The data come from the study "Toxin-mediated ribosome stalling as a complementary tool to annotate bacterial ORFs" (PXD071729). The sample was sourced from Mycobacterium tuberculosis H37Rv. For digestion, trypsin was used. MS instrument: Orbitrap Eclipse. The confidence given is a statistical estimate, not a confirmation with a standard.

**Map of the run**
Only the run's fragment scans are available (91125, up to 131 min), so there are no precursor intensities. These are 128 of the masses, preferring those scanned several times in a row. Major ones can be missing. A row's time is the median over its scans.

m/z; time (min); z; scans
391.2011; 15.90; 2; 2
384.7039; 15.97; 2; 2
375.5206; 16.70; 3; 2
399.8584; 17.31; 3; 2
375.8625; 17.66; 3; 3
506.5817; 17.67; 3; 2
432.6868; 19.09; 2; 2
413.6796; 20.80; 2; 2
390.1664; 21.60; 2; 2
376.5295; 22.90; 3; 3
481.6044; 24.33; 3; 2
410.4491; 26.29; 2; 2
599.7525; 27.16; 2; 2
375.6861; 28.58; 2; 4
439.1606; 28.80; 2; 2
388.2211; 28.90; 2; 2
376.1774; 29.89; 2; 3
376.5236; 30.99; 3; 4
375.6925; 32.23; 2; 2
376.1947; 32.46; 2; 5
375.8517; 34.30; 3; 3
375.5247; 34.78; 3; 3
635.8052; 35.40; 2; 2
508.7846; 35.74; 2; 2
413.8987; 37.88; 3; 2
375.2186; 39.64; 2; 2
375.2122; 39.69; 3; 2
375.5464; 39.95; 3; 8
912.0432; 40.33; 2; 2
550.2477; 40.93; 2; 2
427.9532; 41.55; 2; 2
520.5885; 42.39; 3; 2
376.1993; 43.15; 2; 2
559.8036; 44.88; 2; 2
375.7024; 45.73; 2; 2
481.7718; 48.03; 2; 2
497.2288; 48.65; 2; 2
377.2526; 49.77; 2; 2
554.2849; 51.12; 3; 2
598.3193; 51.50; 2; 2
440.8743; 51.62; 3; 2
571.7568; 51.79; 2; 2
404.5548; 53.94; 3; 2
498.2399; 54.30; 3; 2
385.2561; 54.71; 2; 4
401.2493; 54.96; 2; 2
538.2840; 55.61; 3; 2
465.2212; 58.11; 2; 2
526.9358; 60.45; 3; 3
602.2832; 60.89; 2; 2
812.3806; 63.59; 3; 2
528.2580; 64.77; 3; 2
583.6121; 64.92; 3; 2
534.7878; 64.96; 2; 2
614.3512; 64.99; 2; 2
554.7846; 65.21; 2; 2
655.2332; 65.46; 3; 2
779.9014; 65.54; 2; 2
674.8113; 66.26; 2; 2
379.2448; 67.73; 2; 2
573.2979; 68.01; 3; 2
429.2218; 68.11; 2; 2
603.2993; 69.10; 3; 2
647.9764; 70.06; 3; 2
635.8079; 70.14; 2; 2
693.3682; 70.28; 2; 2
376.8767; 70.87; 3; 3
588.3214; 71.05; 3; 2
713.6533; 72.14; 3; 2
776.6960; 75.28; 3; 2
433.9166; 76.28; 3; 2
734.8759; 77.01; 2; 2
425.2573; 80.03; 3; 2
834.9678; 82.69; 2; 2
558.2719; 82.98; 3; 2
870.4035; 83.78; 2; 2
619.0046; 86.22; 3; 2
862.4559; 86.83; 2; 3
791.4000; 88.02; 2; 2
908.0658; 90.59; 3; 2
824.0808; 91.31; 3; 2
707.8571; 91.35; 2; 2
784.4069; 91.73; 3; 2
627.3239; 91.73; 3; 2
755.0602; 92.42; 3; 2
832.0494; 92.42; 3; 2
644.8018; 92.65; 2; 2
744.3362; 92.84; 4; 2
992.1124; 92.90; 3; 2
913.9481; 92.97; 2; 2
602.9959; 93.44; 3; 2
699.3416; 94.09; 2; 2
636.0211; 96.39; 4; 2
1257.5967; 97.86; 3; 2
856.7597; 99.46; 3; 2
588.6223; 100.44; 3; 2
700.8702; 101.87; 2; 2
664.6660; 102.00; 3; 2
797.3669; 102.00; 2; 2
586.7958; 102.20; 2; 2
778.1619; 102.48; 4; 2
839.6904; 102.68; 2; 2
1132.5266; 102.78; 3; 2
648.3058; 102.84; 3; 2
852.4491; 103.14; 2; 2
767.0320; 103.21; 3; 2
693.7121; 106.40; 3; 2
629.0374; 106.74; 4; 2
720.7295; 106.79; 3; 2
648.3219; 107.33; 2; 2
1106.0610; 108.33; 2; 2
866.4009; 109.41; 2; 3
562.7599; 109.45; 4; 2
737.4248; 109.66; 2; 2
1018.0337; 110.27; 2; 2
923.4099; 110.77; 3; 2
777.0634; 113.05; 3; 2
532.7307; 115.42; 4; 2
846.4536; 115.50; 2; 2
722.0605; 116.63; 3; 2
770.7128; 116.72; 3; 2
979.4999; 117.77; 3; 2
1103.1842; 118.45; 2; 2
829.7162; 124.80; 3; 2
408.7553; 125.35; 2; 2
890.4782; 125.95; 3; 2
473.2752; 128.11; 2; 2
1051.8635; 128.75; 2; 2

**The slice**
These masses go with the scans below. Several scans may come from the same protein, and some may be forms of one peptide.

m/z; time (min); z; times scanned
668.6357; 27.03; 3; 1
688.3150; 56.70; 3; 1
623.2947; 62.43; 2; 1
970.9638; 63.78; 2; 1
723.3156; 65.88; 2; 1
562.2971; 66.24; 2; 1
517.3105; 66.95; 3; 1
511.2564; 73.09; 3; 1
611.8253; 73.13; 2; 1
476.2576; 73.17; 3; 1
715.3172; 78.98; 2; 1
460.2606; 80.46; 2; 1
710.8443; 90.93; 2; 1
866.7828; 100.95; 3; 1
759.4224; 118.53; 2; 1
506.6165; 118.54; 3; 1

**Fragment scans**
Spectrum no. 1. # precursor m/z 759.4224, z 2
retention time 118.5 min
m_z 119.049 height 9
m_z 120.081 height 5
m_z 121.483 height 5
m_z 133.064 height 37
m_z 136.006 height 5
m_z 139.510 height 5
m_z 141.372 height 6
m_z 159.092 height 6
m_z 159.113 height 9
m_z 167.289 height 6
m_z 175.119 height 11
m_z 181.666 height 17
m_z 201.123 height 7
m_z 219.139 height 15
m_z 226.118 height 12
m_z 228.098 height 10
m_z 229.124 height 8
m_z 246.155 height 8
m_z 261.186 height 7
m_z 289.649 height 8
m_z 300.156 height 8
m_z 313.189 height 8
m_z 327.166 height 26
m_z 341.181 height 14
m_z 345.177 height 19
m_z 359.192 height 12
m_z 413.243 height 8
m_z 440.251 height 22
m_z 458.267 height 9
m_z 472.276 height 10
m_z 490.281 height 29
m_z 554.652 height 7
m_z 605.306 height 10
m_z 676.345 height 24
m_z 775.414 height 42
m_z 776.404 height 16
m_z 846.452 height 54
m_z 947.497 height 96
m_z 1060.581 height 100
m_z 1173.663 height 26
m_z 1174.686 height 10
Ranked matches:
- VSGTILTAVADLMAR, 0.99
What each peak is: {"175.119": "y1", "246.155": "y2", "490.281": "y4", "605.306": "y5", "676.345": "y6", "775.414": "y7", "846.452": "y8", "947.497": "y9", "1060.581": "y10", "1173.663": "y11", "345.177": "b4", "458.267": "b5", "226.118": "b3-H2O", "327.166": "b4-H2O", "440.251": "b5-H2O", "159.113": "a2", "300.156": "int ADL", "359.192": "int SGTI"}

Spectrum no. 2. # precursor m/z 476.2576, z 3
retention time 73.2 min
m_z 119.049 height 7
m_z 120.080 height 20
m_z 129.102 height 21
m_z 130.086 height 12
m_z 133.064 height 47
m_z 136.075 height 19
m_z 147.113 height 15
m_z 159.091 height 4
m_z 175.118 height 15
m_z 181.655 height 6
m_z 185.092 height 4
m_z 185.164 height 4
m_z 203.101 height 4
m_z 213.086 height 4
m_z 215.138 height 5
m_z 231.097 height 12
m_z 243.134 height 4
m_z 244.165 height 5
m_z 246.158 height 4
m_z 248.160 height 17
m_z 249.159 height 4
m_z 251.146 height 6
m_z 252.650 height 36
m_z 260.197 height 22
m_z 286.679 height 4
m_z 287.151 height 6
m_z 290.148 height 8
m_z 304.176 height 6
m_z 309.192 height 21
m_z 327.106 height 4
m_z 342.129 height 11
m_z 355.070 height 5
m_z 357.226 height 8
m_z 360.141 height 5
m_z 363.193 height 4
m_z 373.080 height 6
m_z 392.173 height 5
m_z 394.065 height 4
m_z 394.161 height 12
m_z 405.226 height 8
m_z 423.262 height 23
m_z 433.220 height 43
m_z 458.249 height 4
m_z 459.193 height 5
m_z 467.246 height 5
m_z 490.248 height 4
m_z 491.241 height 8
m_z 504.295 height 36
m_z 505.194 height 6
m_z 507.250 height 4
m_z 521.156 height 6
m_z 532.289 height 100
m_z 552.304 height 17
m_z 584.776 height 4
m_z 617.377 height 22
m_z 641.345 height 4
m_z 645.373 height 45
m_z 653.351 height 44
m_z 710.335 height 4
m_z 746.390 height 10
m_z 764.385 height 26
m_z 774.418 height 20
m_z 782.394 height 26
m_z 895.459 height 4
Ranked matches:
- FREVLETEYLK, 0.99
What each peak is: {"147.113": "y1", "260.197": "y2", "423.262": "y3", "552.304": "y4", "653.351": "y5", "782.394": "y6", "304.176": "b2", "433.220": "b3", "532.289": "b4", "645.373": "b5", "774.418": "b6", "129.102": "y1-H2O", "130.086": "y1-NH3", "764.385": "y6-H2O", "287.151": "b2-NH3", "405.226": "a3", "504.295": "a4", "617.377": "a5", "203.101": "int ET-CO", "213.086": "int ET-H2O", "215.138": "int LE-CO", "231.097": "int ET", "243.134": "int LE", "342.129": "int ETE-H2O", "360.141": "int ETE", "394.161": "int TEY", "120.080": "immonium F", "136.075": "immonium Y"}

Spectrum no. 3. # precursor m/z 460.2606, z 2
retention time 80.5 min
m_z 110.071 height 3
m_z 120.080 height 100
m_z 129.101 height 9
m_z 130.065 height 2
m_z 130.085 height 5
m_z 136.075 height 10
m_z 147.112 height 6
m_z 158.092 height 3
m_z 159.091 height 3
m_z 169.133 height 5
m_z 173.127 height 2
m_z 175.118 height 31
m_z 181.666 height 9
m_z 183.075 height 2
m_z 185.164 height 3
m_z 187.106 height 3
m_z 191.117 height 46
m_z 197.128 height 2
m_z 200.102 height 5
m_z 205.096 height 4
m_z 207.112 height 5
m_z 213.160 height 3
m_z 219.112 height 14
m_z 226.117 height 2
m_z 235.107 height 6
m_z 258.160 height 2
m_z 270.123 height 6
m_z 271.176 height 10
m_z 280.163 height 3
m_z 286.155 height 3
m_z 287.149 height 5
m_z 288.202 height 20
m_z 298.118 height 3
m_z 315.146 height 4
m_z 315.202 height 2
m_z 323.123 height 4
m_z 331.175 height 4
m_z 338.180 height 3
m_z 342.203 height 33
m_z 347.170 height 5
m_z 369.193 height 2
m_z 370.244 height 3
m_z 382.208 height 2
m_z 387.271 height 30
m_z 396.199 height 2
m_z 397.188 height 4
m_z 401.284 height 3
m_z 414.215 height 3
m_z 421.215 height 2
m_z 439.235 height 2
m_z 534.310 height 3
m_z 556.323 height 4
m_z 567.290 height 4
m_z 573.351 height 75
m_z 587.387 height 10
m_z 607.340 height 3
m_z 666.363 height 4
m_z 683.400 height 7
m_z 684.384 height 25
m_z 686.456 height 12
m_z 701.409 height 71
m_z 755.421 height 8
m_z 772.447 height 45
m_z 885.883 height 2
Ranked matches:
- FAQWVIR, 0.99
What each peak is: {"175.118": "y1", "288.202": "y2", "387.271": "y3", "573.351": "y4", "701.409": "y5", "772.447": "y6", "219.112": "b2", "347.170": "b3", "158.092": "y1-NH3", "271.176": "y2-NH3", "370.244": "y3-NH3", "556.323": "y4-NH3", "684.384": "y5-NH3", "755.421": "y6-NH3", "191.117": "a2", "185.164": "int VI-CO", "200.102": "int AQ", "213.160": "int VI", "258.160": "int WV-CO", "286.155": "int WV", "287.149": "int QW-CO", "315.146": "int QW", "414.215": "int QWV", "120.080": "immonium F", "159.091": "immonium W"}

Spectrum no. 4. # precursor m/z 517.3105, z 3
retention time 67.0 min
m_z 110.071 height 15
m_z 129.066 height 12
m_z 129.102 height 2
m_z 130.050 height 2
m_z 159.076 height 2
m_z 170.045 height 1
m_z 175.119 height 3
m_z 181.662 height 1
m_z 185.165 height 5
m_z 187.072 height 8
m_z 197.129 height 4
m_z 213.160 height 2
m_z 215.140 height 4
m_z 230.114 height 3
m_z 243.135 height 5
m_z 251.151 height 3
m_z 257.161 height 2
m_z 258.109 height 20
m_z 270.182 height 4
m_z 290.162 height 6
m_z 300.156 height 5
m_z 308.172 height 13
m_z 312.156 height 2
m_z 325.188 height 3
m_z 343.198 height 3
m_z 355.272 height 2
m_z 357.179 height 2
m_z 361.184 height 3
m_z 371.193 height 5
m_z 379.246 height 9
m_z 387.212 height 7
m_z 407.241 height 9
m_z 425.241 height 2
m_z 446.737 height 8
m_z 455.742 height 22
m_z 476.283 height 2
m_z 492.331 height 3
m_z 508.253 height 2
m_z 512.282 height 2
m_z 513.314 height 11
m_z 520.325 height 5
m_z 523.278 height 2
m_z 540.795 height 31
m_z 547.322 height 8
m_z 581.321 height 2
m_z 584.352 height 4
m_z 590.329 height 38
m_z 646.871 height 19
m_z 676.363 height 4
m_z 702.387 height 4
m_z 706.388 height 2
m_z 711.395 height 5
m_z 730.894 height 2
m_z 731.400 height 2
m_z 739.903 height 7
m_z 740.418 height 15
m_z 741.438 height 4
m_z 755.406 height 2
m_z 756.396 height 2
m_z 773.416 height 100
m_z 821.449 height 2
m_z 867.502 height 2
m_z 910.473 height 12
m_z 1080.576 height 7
Ranked matches:
- LKNGLNAVGVAPIAGR, 0.90
What each peak is: {"175.119": "y1", "513.314": "y5", "257.161": "y5++", "584.352": "y6", "867.502": "b9"}
Apparently also in the isolation window: AGELVGLHPEATISR, 3+, precursor 517.28. Ions: b2 129.066, b3 258.109, b4 371.193, y4 476.283, y5 547.322, y6 676.363, y7 773.416, y8 910.473, y10 1080.576

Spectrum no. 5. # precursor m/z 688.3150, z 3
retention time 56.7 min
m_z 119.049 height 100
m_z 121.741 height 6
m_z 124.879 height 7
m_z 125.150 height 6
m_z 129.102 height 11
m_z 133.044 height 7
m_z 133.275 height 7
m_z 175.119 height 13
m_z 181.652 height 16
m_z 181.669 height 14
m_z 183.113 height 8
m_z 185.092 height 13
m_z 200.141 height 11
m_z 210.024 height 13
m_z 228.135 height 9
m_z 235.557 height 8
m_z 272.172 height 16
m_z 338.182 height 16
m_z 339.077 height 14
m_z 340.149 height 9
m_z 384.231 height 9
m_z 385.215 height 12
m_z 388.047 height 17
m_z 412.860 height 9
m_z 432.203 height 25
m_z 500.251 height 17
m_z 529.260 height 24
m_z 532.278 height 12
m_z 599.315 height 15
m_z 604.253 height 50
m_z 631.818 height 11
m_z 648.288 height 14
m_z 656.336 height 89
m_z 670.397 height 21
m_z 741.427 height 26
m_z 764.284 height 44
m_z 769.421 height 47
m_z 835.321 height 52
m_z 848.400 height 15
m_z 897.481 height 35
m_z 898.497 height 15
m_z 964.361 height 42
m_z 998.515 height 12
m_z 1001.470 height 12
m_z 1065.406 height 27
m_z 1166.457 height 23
Ranked matches:
- RLDDVGLQTTEAC(cam)GDC(cam)PR, 0.99
What each peak is: {"175.119": "y1", "272.172": "y2", "432.203": "y3", "604.253": "y5", "764.284": "y6", "835.321": "y7", "964.361": "y8", "1065.406": "y9", "1166.457": "y10", "385.215": "b3", "500.251": "b4", "599.315": "b5", "656.336": "b6", "769.421": "b7", "897.481": "b8", "741.427": "a7", "133.044": "immonium C(cam)"}

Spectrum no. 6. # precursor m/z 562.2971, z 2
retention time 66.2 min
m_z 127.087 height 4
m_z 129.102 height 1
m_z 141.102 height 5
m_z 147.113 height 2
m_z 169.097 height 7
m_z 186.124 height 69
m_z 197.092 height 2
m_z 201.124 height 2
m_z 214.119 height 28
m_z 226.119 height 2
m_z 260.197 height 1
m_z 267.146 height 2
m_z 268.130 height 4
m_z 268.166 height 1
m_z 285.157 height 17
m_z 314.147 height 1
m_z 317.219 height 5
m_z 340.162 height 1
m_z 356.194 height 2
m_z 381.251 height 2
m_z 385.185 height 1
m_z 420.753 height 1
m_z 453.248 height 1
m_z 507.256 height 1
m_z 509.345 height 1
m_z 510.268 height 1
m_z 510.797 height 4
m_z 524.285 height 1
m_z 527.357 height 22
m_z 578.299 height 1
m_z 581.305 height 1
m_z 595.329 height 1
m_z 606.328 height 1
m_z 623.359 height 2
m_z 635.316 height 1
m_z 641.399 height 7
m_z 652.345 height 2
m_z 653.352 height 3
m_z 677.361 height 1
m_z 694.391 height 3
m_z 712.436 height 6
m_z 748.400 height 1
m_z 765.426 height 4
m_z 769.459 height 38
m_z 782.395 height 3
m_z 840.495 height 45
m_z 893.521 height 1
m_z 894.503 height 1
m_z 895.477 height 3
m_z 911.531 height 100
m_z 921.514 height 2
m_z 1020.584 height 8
Against scan 2, this peptide measures about 303.17 Da lighter. Shared peaks include scan 2's y1, y2, y5 and y6.
Ranked matches:
- EVLETEYLK, 0.90
What each peak is: {"147.113": "y1", "260.197": "y2", "653.352": "y5", "782.395": "y6", "895.477": "y7", "129.102": "y1-H2O", "201.124": "a2"}

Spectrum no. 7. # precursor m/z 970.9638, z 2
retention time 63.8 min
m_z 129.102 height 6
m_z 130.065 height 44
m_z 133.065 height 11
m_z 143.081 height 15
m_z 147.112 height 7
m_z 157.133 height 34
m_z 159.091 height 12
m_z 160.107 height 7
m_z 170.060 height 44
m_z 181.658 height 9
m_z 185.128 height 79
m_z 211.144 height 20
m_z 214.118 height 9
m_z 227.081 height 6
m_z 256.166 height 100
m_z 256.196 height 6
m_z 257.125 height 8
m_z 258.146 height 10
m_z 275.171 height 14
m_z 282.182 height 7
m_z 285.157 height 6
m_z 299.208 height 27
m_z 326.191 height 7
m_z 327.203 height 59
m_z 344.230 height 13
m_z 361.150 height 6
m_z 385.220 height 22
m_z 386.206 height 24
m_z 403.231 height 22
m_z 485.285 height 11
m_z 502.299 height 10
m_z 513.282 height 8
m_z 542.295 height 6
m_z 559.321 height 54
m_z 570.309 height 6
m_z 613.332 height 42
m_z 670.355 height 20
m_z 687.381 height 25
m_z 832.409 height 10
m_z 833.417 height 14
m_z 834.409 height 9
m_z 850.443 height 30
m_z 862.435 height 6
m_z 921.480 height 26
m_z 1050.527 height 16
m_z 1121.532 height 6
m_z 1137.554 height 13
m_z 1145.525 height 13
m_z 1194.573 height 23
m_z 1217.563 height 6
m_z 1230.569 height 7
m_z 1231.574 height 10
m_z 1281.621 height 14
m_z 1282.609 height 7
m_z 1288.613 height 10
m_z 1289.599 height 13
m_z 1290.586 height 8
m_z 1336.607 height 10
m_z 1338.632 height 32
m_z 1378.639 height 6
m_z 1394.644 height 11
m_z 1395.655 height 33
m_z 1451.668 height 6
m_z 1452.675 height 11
Ranked matches:
- GTSYRSAIFYFDEQQK picked at isotope +1, 0.65
What each peak is: {"147.112": "y1", "275.171": "y2", "403.231": "y3", "1217.563": "y9", "1288.613": "y10", "129.102": "y1-H2O", "258.146": "y2-NH3", "385.220": "y3-H2O", "386.206": "y3-NH3"}

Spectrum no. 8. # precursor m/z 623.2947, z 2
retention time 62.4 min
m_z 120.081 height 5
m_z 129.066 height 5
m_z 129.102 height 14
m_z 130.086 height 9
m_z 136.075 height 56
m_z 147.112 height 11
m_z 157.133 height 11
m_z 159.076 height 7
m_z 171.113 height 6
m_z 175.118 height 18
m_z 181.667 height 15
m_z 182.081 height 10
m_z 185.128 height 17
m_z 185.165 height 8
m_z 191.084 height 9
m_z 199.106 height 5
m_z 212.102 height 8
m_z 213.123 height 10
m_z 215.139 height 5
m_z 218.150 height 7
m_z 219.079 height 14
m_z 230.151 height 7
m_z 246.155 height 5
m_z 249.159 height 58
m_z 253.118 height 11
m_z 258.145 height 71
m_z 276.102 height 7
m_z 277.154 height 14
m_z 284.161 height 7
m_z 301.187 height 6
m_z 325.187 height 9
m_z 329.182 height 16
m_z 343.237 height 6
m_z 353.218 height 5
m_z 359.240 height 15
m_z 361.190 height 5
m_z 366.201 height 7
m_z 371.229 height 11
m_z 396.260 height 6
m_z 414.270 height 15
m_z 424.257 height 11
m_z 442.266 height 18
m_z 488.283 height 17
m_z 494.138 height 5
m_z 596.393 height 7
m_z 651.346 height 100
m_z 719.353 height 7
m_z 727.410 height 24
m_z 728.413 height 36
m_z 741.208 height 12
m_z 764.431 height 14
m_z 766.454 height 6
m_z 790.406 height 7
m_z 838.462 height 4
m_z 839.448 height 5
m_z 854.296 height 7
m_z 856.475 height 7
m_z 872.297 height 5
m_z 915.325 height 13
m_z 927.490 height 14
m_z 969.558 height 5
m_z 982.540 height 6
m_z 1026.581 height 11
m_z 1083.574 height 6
Ranked matches: unknown

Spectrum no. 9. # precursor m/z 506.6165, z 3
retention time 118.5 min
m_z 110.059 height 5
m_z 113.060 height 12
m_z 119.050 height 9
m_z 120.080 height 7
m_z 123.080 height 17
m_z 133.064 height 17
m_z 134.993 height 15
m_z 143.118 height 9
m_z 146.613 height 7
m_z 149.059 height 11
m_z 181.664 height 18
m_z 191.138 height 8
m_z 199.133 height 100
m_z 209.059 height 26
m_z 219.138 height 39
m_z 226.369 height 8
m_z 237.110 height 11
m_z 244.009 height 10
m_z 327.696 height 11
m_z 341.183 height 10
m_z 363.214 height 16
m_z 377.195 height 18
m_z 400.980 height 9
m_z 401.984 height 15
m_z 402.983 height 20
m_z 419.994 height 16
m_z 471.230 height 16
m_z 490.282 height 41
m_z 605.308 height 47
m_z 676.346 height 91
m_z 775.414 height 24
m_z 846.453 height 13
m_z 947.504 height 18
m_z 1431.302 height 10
Same neutral mass as scan 1, at another charge and at about the same time. Shared peaks include scan 1's y4, y5, y6, y7, y8 and y9.
Ranked matches:
- VSGTILTAVADLMAR, 0.99
What each peak is: {"377.195": "y3", "490.282": "y4", "605.308": "y5", "676.346": "y6", "775.414": "y7", "846.453": "y8", "947.504": "y9"}

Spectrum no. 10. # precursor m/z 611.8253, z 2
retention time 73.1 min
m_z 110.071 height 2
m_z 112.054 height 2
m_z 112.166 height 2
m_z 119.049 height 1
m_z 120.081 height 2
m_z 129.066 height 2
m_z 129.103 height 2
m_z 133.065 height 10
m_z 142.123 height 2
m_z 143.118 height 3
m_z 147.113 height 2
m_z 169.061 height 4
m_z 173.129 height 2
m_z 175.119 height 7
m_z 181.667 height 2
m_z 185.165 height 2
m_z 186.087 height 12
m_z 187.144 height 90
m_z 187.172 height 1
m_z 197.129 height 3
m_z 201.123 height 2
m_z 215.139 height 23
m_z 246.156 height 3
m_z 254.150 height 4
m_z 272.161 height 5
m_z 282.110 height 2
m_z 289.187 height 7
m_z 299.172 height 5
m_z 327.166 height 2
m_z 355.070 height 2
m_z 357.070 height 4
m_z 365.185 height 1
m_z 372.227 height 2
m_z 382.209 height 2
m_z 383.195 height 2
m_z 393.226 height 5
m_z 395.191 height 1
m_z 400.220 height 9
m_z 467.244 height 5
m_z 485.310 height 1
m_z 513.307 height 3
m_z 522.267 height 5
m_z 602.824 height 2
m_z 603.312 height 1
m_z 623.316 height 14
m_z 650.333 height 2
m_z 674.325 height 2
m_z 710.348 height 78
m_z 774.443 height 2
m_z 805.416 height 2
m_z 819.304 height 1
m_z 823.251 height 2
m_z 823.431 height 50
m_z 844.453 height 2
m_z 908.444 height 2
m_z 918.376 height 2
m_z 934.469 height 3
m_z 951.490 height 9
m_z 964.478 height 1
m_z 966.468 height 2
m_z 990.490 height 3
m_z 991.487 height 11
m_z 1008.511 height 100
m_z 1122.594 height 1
Ranked matches:
- TLGQISTEFAR, 0.99
What each peak is: {"175.119": "y1", "246.156": "y2", "393.226": "y3", "522.267": "y4", "623.316": "y5", "710.348": "y6", "823.431": "y7", "951.490": "y8", "1008.511": "y9", "215.139": "b2", "272.161": "b3", "400.220": "b4", "513.307": "b5", "805.416": "y7-H2O", "934.469": "y8-NH3", "467.244": "y8-H2O++", "991.487": "y9-NH3", "197.129": "b2-H2O", "254.150": "b3-H2O", "382.209": "b4-H2O", "383.195": "b4-NH3", "187.144": "a2", "372.227": "a4", "485.310": "a5", "602.824": "p-H2O++", "603.312": "p-NH3++", "173.129": "int IS-CO", "186.087": "int GQ", "201.123": "int IS", "299.172": "int LGQ", "120.081": "immonium F"}

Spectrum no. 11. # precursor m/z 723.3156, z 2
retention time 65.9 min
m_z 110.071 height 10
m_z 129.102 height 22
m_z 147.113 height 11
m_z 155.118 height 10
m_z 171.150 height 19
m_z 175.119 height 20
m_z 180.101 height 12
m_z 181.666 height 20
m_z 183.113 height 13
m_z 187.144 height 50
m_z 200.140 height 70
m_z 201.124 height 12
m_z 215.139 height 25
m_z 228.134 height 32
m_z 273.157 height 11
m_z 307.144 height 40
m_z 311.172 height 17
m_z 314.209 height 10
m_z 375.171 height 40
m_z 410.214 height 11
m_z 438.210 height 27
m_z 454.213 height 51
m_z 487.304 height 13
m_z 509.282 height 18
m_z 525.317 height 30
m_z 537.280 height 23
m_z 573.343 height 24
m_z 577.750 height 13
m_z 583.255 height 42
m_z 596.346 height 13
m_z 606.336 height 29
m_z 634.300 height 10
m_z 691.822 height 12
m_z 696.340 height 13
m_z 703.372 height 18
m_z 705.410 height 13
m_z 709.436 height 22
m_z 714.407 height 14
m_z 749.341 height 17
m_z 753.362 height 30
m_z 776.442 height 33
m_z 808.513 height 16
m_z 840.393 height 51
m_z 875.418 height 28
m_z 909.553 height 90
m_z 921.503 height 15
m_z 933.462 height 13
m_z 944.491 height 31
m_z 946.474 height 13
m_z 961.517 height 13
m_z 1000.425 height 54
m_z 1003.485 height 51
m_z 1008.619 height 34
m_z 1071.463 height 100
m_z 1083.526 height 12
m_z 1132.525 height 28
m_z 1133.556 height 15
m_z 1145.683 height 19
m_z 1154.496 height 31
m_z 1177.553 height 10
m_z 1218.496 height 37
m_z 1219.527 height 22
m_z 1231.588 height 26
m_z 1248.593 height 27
Ranked matches:
- NLM(ox)AC(cam)SGIEFC(cam)K, 0.99
What each peak is: {"147.113": "y1", "307.144": "y2", "454.213": "y3", "583.255": "y4", "696.340": "y5", "753.362": "y6", "840.393": "y7", "1000.425": "y8", "1071.463": "y9", "1218.496": "y10", "228.134": "b2", "375.171": "b3", "129.102": "y1-H2O", "1154.496": "y10-CH4SO", "311.172": "b3-CH4SO", "200.140": "a2"}

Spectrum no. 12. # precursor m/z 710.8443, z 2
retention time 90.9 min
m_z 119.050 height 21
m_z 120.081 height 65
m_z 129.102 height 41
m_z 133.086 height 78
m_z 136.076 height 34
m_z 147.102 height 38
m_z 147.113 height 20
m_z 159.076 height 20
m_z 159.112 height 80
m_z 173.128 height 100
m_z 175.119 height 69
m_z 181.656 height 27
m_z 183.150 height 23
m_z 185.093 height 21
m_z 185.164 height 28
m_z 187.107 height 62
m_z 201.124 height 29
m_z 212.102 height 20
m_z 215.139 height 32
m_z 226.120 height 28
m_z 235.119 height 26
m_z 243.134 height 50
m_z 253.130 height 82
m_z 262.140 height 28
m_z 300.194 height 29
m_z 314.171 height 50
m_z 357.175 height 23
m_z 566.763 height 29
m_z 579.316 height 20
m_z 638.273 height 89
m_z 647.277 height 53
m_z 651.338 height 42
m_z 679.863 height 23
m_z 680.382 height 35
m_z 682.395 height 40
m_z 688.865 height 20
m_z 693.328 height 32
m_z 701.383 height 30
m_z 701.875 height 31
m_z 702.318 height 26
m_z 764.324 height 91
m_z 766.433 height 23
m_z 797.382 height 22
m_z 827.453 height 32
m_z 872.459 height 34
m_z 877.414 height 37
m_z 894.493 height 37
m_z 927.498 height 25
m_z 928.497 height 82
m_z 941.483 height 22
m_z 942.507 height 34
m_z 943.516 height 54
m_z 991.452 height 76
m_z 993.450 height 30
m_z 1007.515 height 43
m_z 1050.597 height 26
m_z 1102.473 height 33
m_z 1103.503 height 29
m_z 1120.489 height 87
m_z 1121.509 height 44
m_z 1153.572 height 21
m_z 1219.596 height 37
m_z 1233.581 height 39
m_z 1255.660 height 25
Ranked matches:
- SVIENIDDDIMR picked at isotope +1, 0.99
What each peak is: {"175.119": "y1", "764.324": "y6", "877.414": "y7", "991.452": "y8", "1120.489": "y9", "1233.581": "y10", "187.107": "b2", "300.194": "b3", "1102.473": "y9-H2O", "159.112": "a2", "357.175": "int IEN"}

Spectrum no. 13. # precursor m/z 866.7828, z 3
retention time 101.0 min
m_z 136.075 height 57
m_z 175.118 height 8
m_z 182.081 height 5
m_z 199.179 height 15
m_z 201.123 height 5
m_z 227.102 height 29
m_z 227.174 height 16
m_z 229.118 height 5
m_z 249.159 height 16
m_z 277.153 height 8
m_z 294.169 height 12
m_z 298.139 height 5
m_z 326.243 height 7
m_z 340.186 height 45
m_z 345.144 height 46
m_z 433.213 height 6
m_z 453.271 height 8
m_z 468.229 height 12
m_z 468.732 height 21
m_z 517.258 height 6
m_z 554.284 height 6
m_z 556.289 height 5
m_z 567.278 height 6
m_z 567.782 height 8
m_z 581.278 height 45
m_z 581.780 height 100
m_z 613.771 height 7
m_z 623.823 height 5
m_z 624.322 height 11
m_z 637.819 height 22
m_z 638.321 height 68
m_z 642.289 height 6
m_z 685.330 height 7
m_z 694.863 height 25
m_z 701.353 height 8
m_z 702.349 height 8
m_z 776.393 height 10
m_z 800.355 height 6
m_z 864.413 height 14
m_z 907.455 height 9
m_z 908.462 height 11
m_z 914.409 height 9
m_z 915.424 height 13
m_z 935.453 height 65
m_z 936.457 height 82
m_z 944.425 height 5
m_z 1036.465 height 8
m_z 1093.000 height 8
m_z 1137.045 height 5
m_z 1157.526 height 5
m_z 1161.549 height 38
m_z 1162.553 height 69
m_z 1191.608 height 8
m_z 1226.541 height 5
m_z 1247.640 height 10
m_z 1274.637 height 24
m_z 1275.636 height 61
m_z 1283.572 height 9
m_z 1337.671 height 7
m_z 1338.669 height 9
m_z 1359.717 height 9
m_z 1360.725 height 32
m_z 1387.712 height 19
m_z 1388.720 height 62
Ranked matches:
- LLVLAGVAHAALADGPSQNDEAFYR, 0.90
What each peak is: {"175.118": "y1", "556.289": "y4", "685.330": "y5", "800.355": "y6", "914.409": "y7", "1226.541": "y10", "613.771": "y10++", "1283.572": "y11", "642.289": "y11++", "1137.045": "y22++", "227.174": "b2", "326.243": "b3", "468.229": "y3-NH3", "1036.465": "y20-NH3++", "199.179": "a2", "136.075": "immonium Y"}

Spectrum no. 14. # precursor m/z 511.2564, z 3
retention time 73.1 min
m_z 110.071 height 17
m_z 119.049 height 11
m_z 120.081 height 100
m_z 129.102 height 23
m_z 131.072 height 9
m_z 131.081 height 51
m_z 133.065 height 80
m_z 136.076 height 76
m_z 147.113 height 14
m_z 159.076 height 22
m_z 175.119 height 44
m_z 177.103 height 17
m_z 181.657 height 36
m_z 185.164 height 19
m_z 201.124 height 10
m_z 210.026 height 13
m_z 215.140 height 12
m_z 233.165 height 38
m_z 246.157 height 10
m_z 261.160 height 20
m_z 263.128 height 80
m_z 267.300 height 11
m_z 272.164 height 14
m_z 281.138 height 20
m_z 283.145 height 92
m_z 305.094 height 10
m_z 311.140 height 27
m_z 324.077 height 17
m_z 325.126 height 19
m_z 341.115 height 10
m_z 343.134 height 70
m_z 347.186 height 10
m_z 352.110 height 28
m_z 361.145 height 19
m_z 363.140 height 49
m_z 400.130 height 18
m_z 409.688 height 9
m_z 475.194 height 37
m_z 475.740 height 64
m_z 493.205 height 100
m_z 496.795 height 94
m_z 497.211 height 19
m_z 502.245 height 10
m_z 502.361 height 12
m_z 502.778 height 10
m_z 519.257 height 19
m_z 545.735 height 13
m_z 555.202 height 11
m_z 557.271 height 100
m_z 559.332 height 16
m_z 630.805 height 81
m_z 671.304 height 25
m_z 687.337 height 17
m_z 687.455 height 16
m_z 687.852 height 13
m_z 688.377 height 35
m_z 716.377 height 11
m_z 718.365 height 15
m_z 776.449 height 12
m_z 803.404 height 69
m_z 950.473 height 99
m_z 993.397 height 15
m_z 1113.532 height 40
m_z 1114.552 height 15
Ranked matches:
- SAIFYFDEQQKR, 0.99
What each peak is: {"175.119": "y1", "559.332": "y4", "688.377": "y5", "803.404": "y6", "950.473": "y7", "475.740": "y7++", "1113.532": "y8", "557.271": "y8++", "630.805": "y9++", "687.337": "y10++", "159.076": "b2", "272.164": "b3", "131.081": "a2", "120.081": "immonium F", "136.076": "immonium Y"}

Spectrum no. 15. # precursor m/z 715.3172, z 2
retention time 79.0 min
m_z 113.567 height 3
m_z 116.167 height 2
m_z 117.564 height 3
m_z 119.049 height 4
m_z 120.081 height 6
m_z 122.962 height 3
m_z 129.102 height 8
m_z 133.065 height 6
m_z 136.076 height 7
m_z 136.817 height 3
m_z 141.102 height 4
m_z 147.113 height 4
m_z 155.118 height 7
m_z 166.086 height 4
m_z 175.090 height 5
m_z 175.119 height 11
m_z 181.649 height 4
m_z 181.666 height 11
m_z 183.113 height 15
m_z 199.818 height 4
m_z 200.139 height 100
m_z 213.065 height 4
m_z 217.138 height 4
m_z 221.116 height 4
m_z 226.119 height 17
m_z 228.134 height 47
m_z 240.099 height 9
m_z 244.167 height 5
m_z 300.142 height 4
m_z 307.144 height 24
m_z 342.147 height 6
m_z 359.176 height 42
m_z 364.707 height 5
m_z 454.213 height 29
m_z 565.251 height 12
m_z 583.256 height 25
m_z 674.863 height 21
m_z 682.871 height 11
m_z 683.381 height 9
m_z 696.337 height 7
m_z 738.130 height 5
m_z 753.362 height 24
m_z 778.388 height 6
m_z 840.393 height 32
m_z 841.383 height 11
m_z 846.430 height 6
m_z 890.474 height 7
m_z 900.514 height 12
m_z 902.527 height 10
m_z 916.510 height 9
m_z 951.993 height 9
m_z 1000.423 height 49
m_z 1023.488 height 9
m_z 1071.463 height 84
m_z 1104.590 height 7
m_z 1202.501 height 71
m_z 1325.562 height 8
Against scan 11, this peptide measures about 16.00 Da lighter. Recurring here: that scan's y2, y3, y4, y5, y6, y7, y8 and y9. Shifted by that mass: scan 11's b3 to 359.176, y10 to 1202.501.
Ranked matches:
- NLMAC(cam)SGIEFC(cam)K, 0.99
What each peak is: {"147.113": "y1", "307.144": "y2", "454.213": "y3", "583.256": "y4", "696.337": "y5", "753.362": "y6", "840.393": "y7", "1000.423": "y8", "1071.463": "y9", "1202.501": "y10", "228.134": "b2", "359.176": "b3", "129.102": "y1-H2O", "565.251": "y4-H2O", "342.147": "b3-NH3", "200.139": "a2", "120.081": "immonium F"}

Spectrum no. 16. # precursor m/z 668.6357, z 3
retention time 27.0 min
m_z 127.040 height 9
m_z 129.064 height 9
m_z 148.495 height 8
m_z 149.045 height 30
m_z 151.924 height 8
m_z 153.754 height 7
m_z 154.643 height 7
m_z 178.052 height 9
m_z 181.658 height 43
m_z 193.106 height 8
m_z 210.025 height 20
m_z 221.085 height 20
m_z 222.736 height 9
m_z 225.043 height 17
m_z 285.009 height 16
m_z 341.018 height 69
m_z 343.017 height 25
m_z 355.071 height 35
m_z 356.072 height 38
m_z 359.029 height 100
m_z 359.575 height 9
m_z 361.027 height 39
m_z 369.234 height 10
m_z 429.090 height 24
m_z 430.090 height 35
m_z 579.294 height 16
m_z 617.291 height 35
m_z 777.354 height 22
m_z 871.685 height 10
Ranked matches: no peptide assigned

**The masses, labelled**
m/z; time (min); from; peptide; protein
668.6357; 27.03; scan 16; not assigned; -
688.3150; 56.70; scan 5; RLDDVGLQTTEAC(cam)GDC(cam)PR; sir
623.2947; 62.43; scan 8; not assigned; -
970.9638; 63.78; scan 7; GTSYRSAIFYFDEQQK picked at isotope +1 (uncertain); msrA, if the peptide is right
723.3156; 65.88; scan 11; NLM(ox)AC(cam)SGIEFC(cam)K; sir
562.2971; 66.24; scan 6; EVLETEYLK; sir
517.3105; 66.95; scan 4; LKNGLNAVGVAPIAGR; sir
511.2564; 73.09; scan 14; SAIFYFDEQQKR; msrA
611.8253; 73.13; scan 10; TLGQISTEFAR; sir
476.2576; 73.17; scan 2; FREVLETEYLK; sir
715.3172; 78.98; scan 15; NLMAC(cam)SGIEFC(cam)K; sir
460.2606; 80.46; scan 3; FAQWVIR; sir
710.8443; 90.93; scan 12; SVIENIDDDIMR picked at isotope +1; fadE15
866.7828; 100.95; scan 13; LLVLAGVAHAALADGPSQNDEAFYR; fadE15
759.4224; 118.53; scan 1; VSGTILTAVADLMAR; sir
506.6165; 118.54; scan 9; VSGTILTAVADLMAR; sir

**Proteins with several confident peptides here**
- Scans 1, 2, 3, 4, 5, 6, 9, 10, 11 and 15: 8 peptides of Sulfite reductase [ferredoxin] (sir, P9WJ03). These scans cover residues 112-122, 149-166, 303-313, 337-367, 413-424 and 542-548 of its 555 residues.
- Scans 12 and 13: 2 peptides of Broad-specificity linear acyl-CoA dehydrogenase FadE5 (fadE15, O53158). These scans cover residues 546-570 and 592-603 of its 609 residues.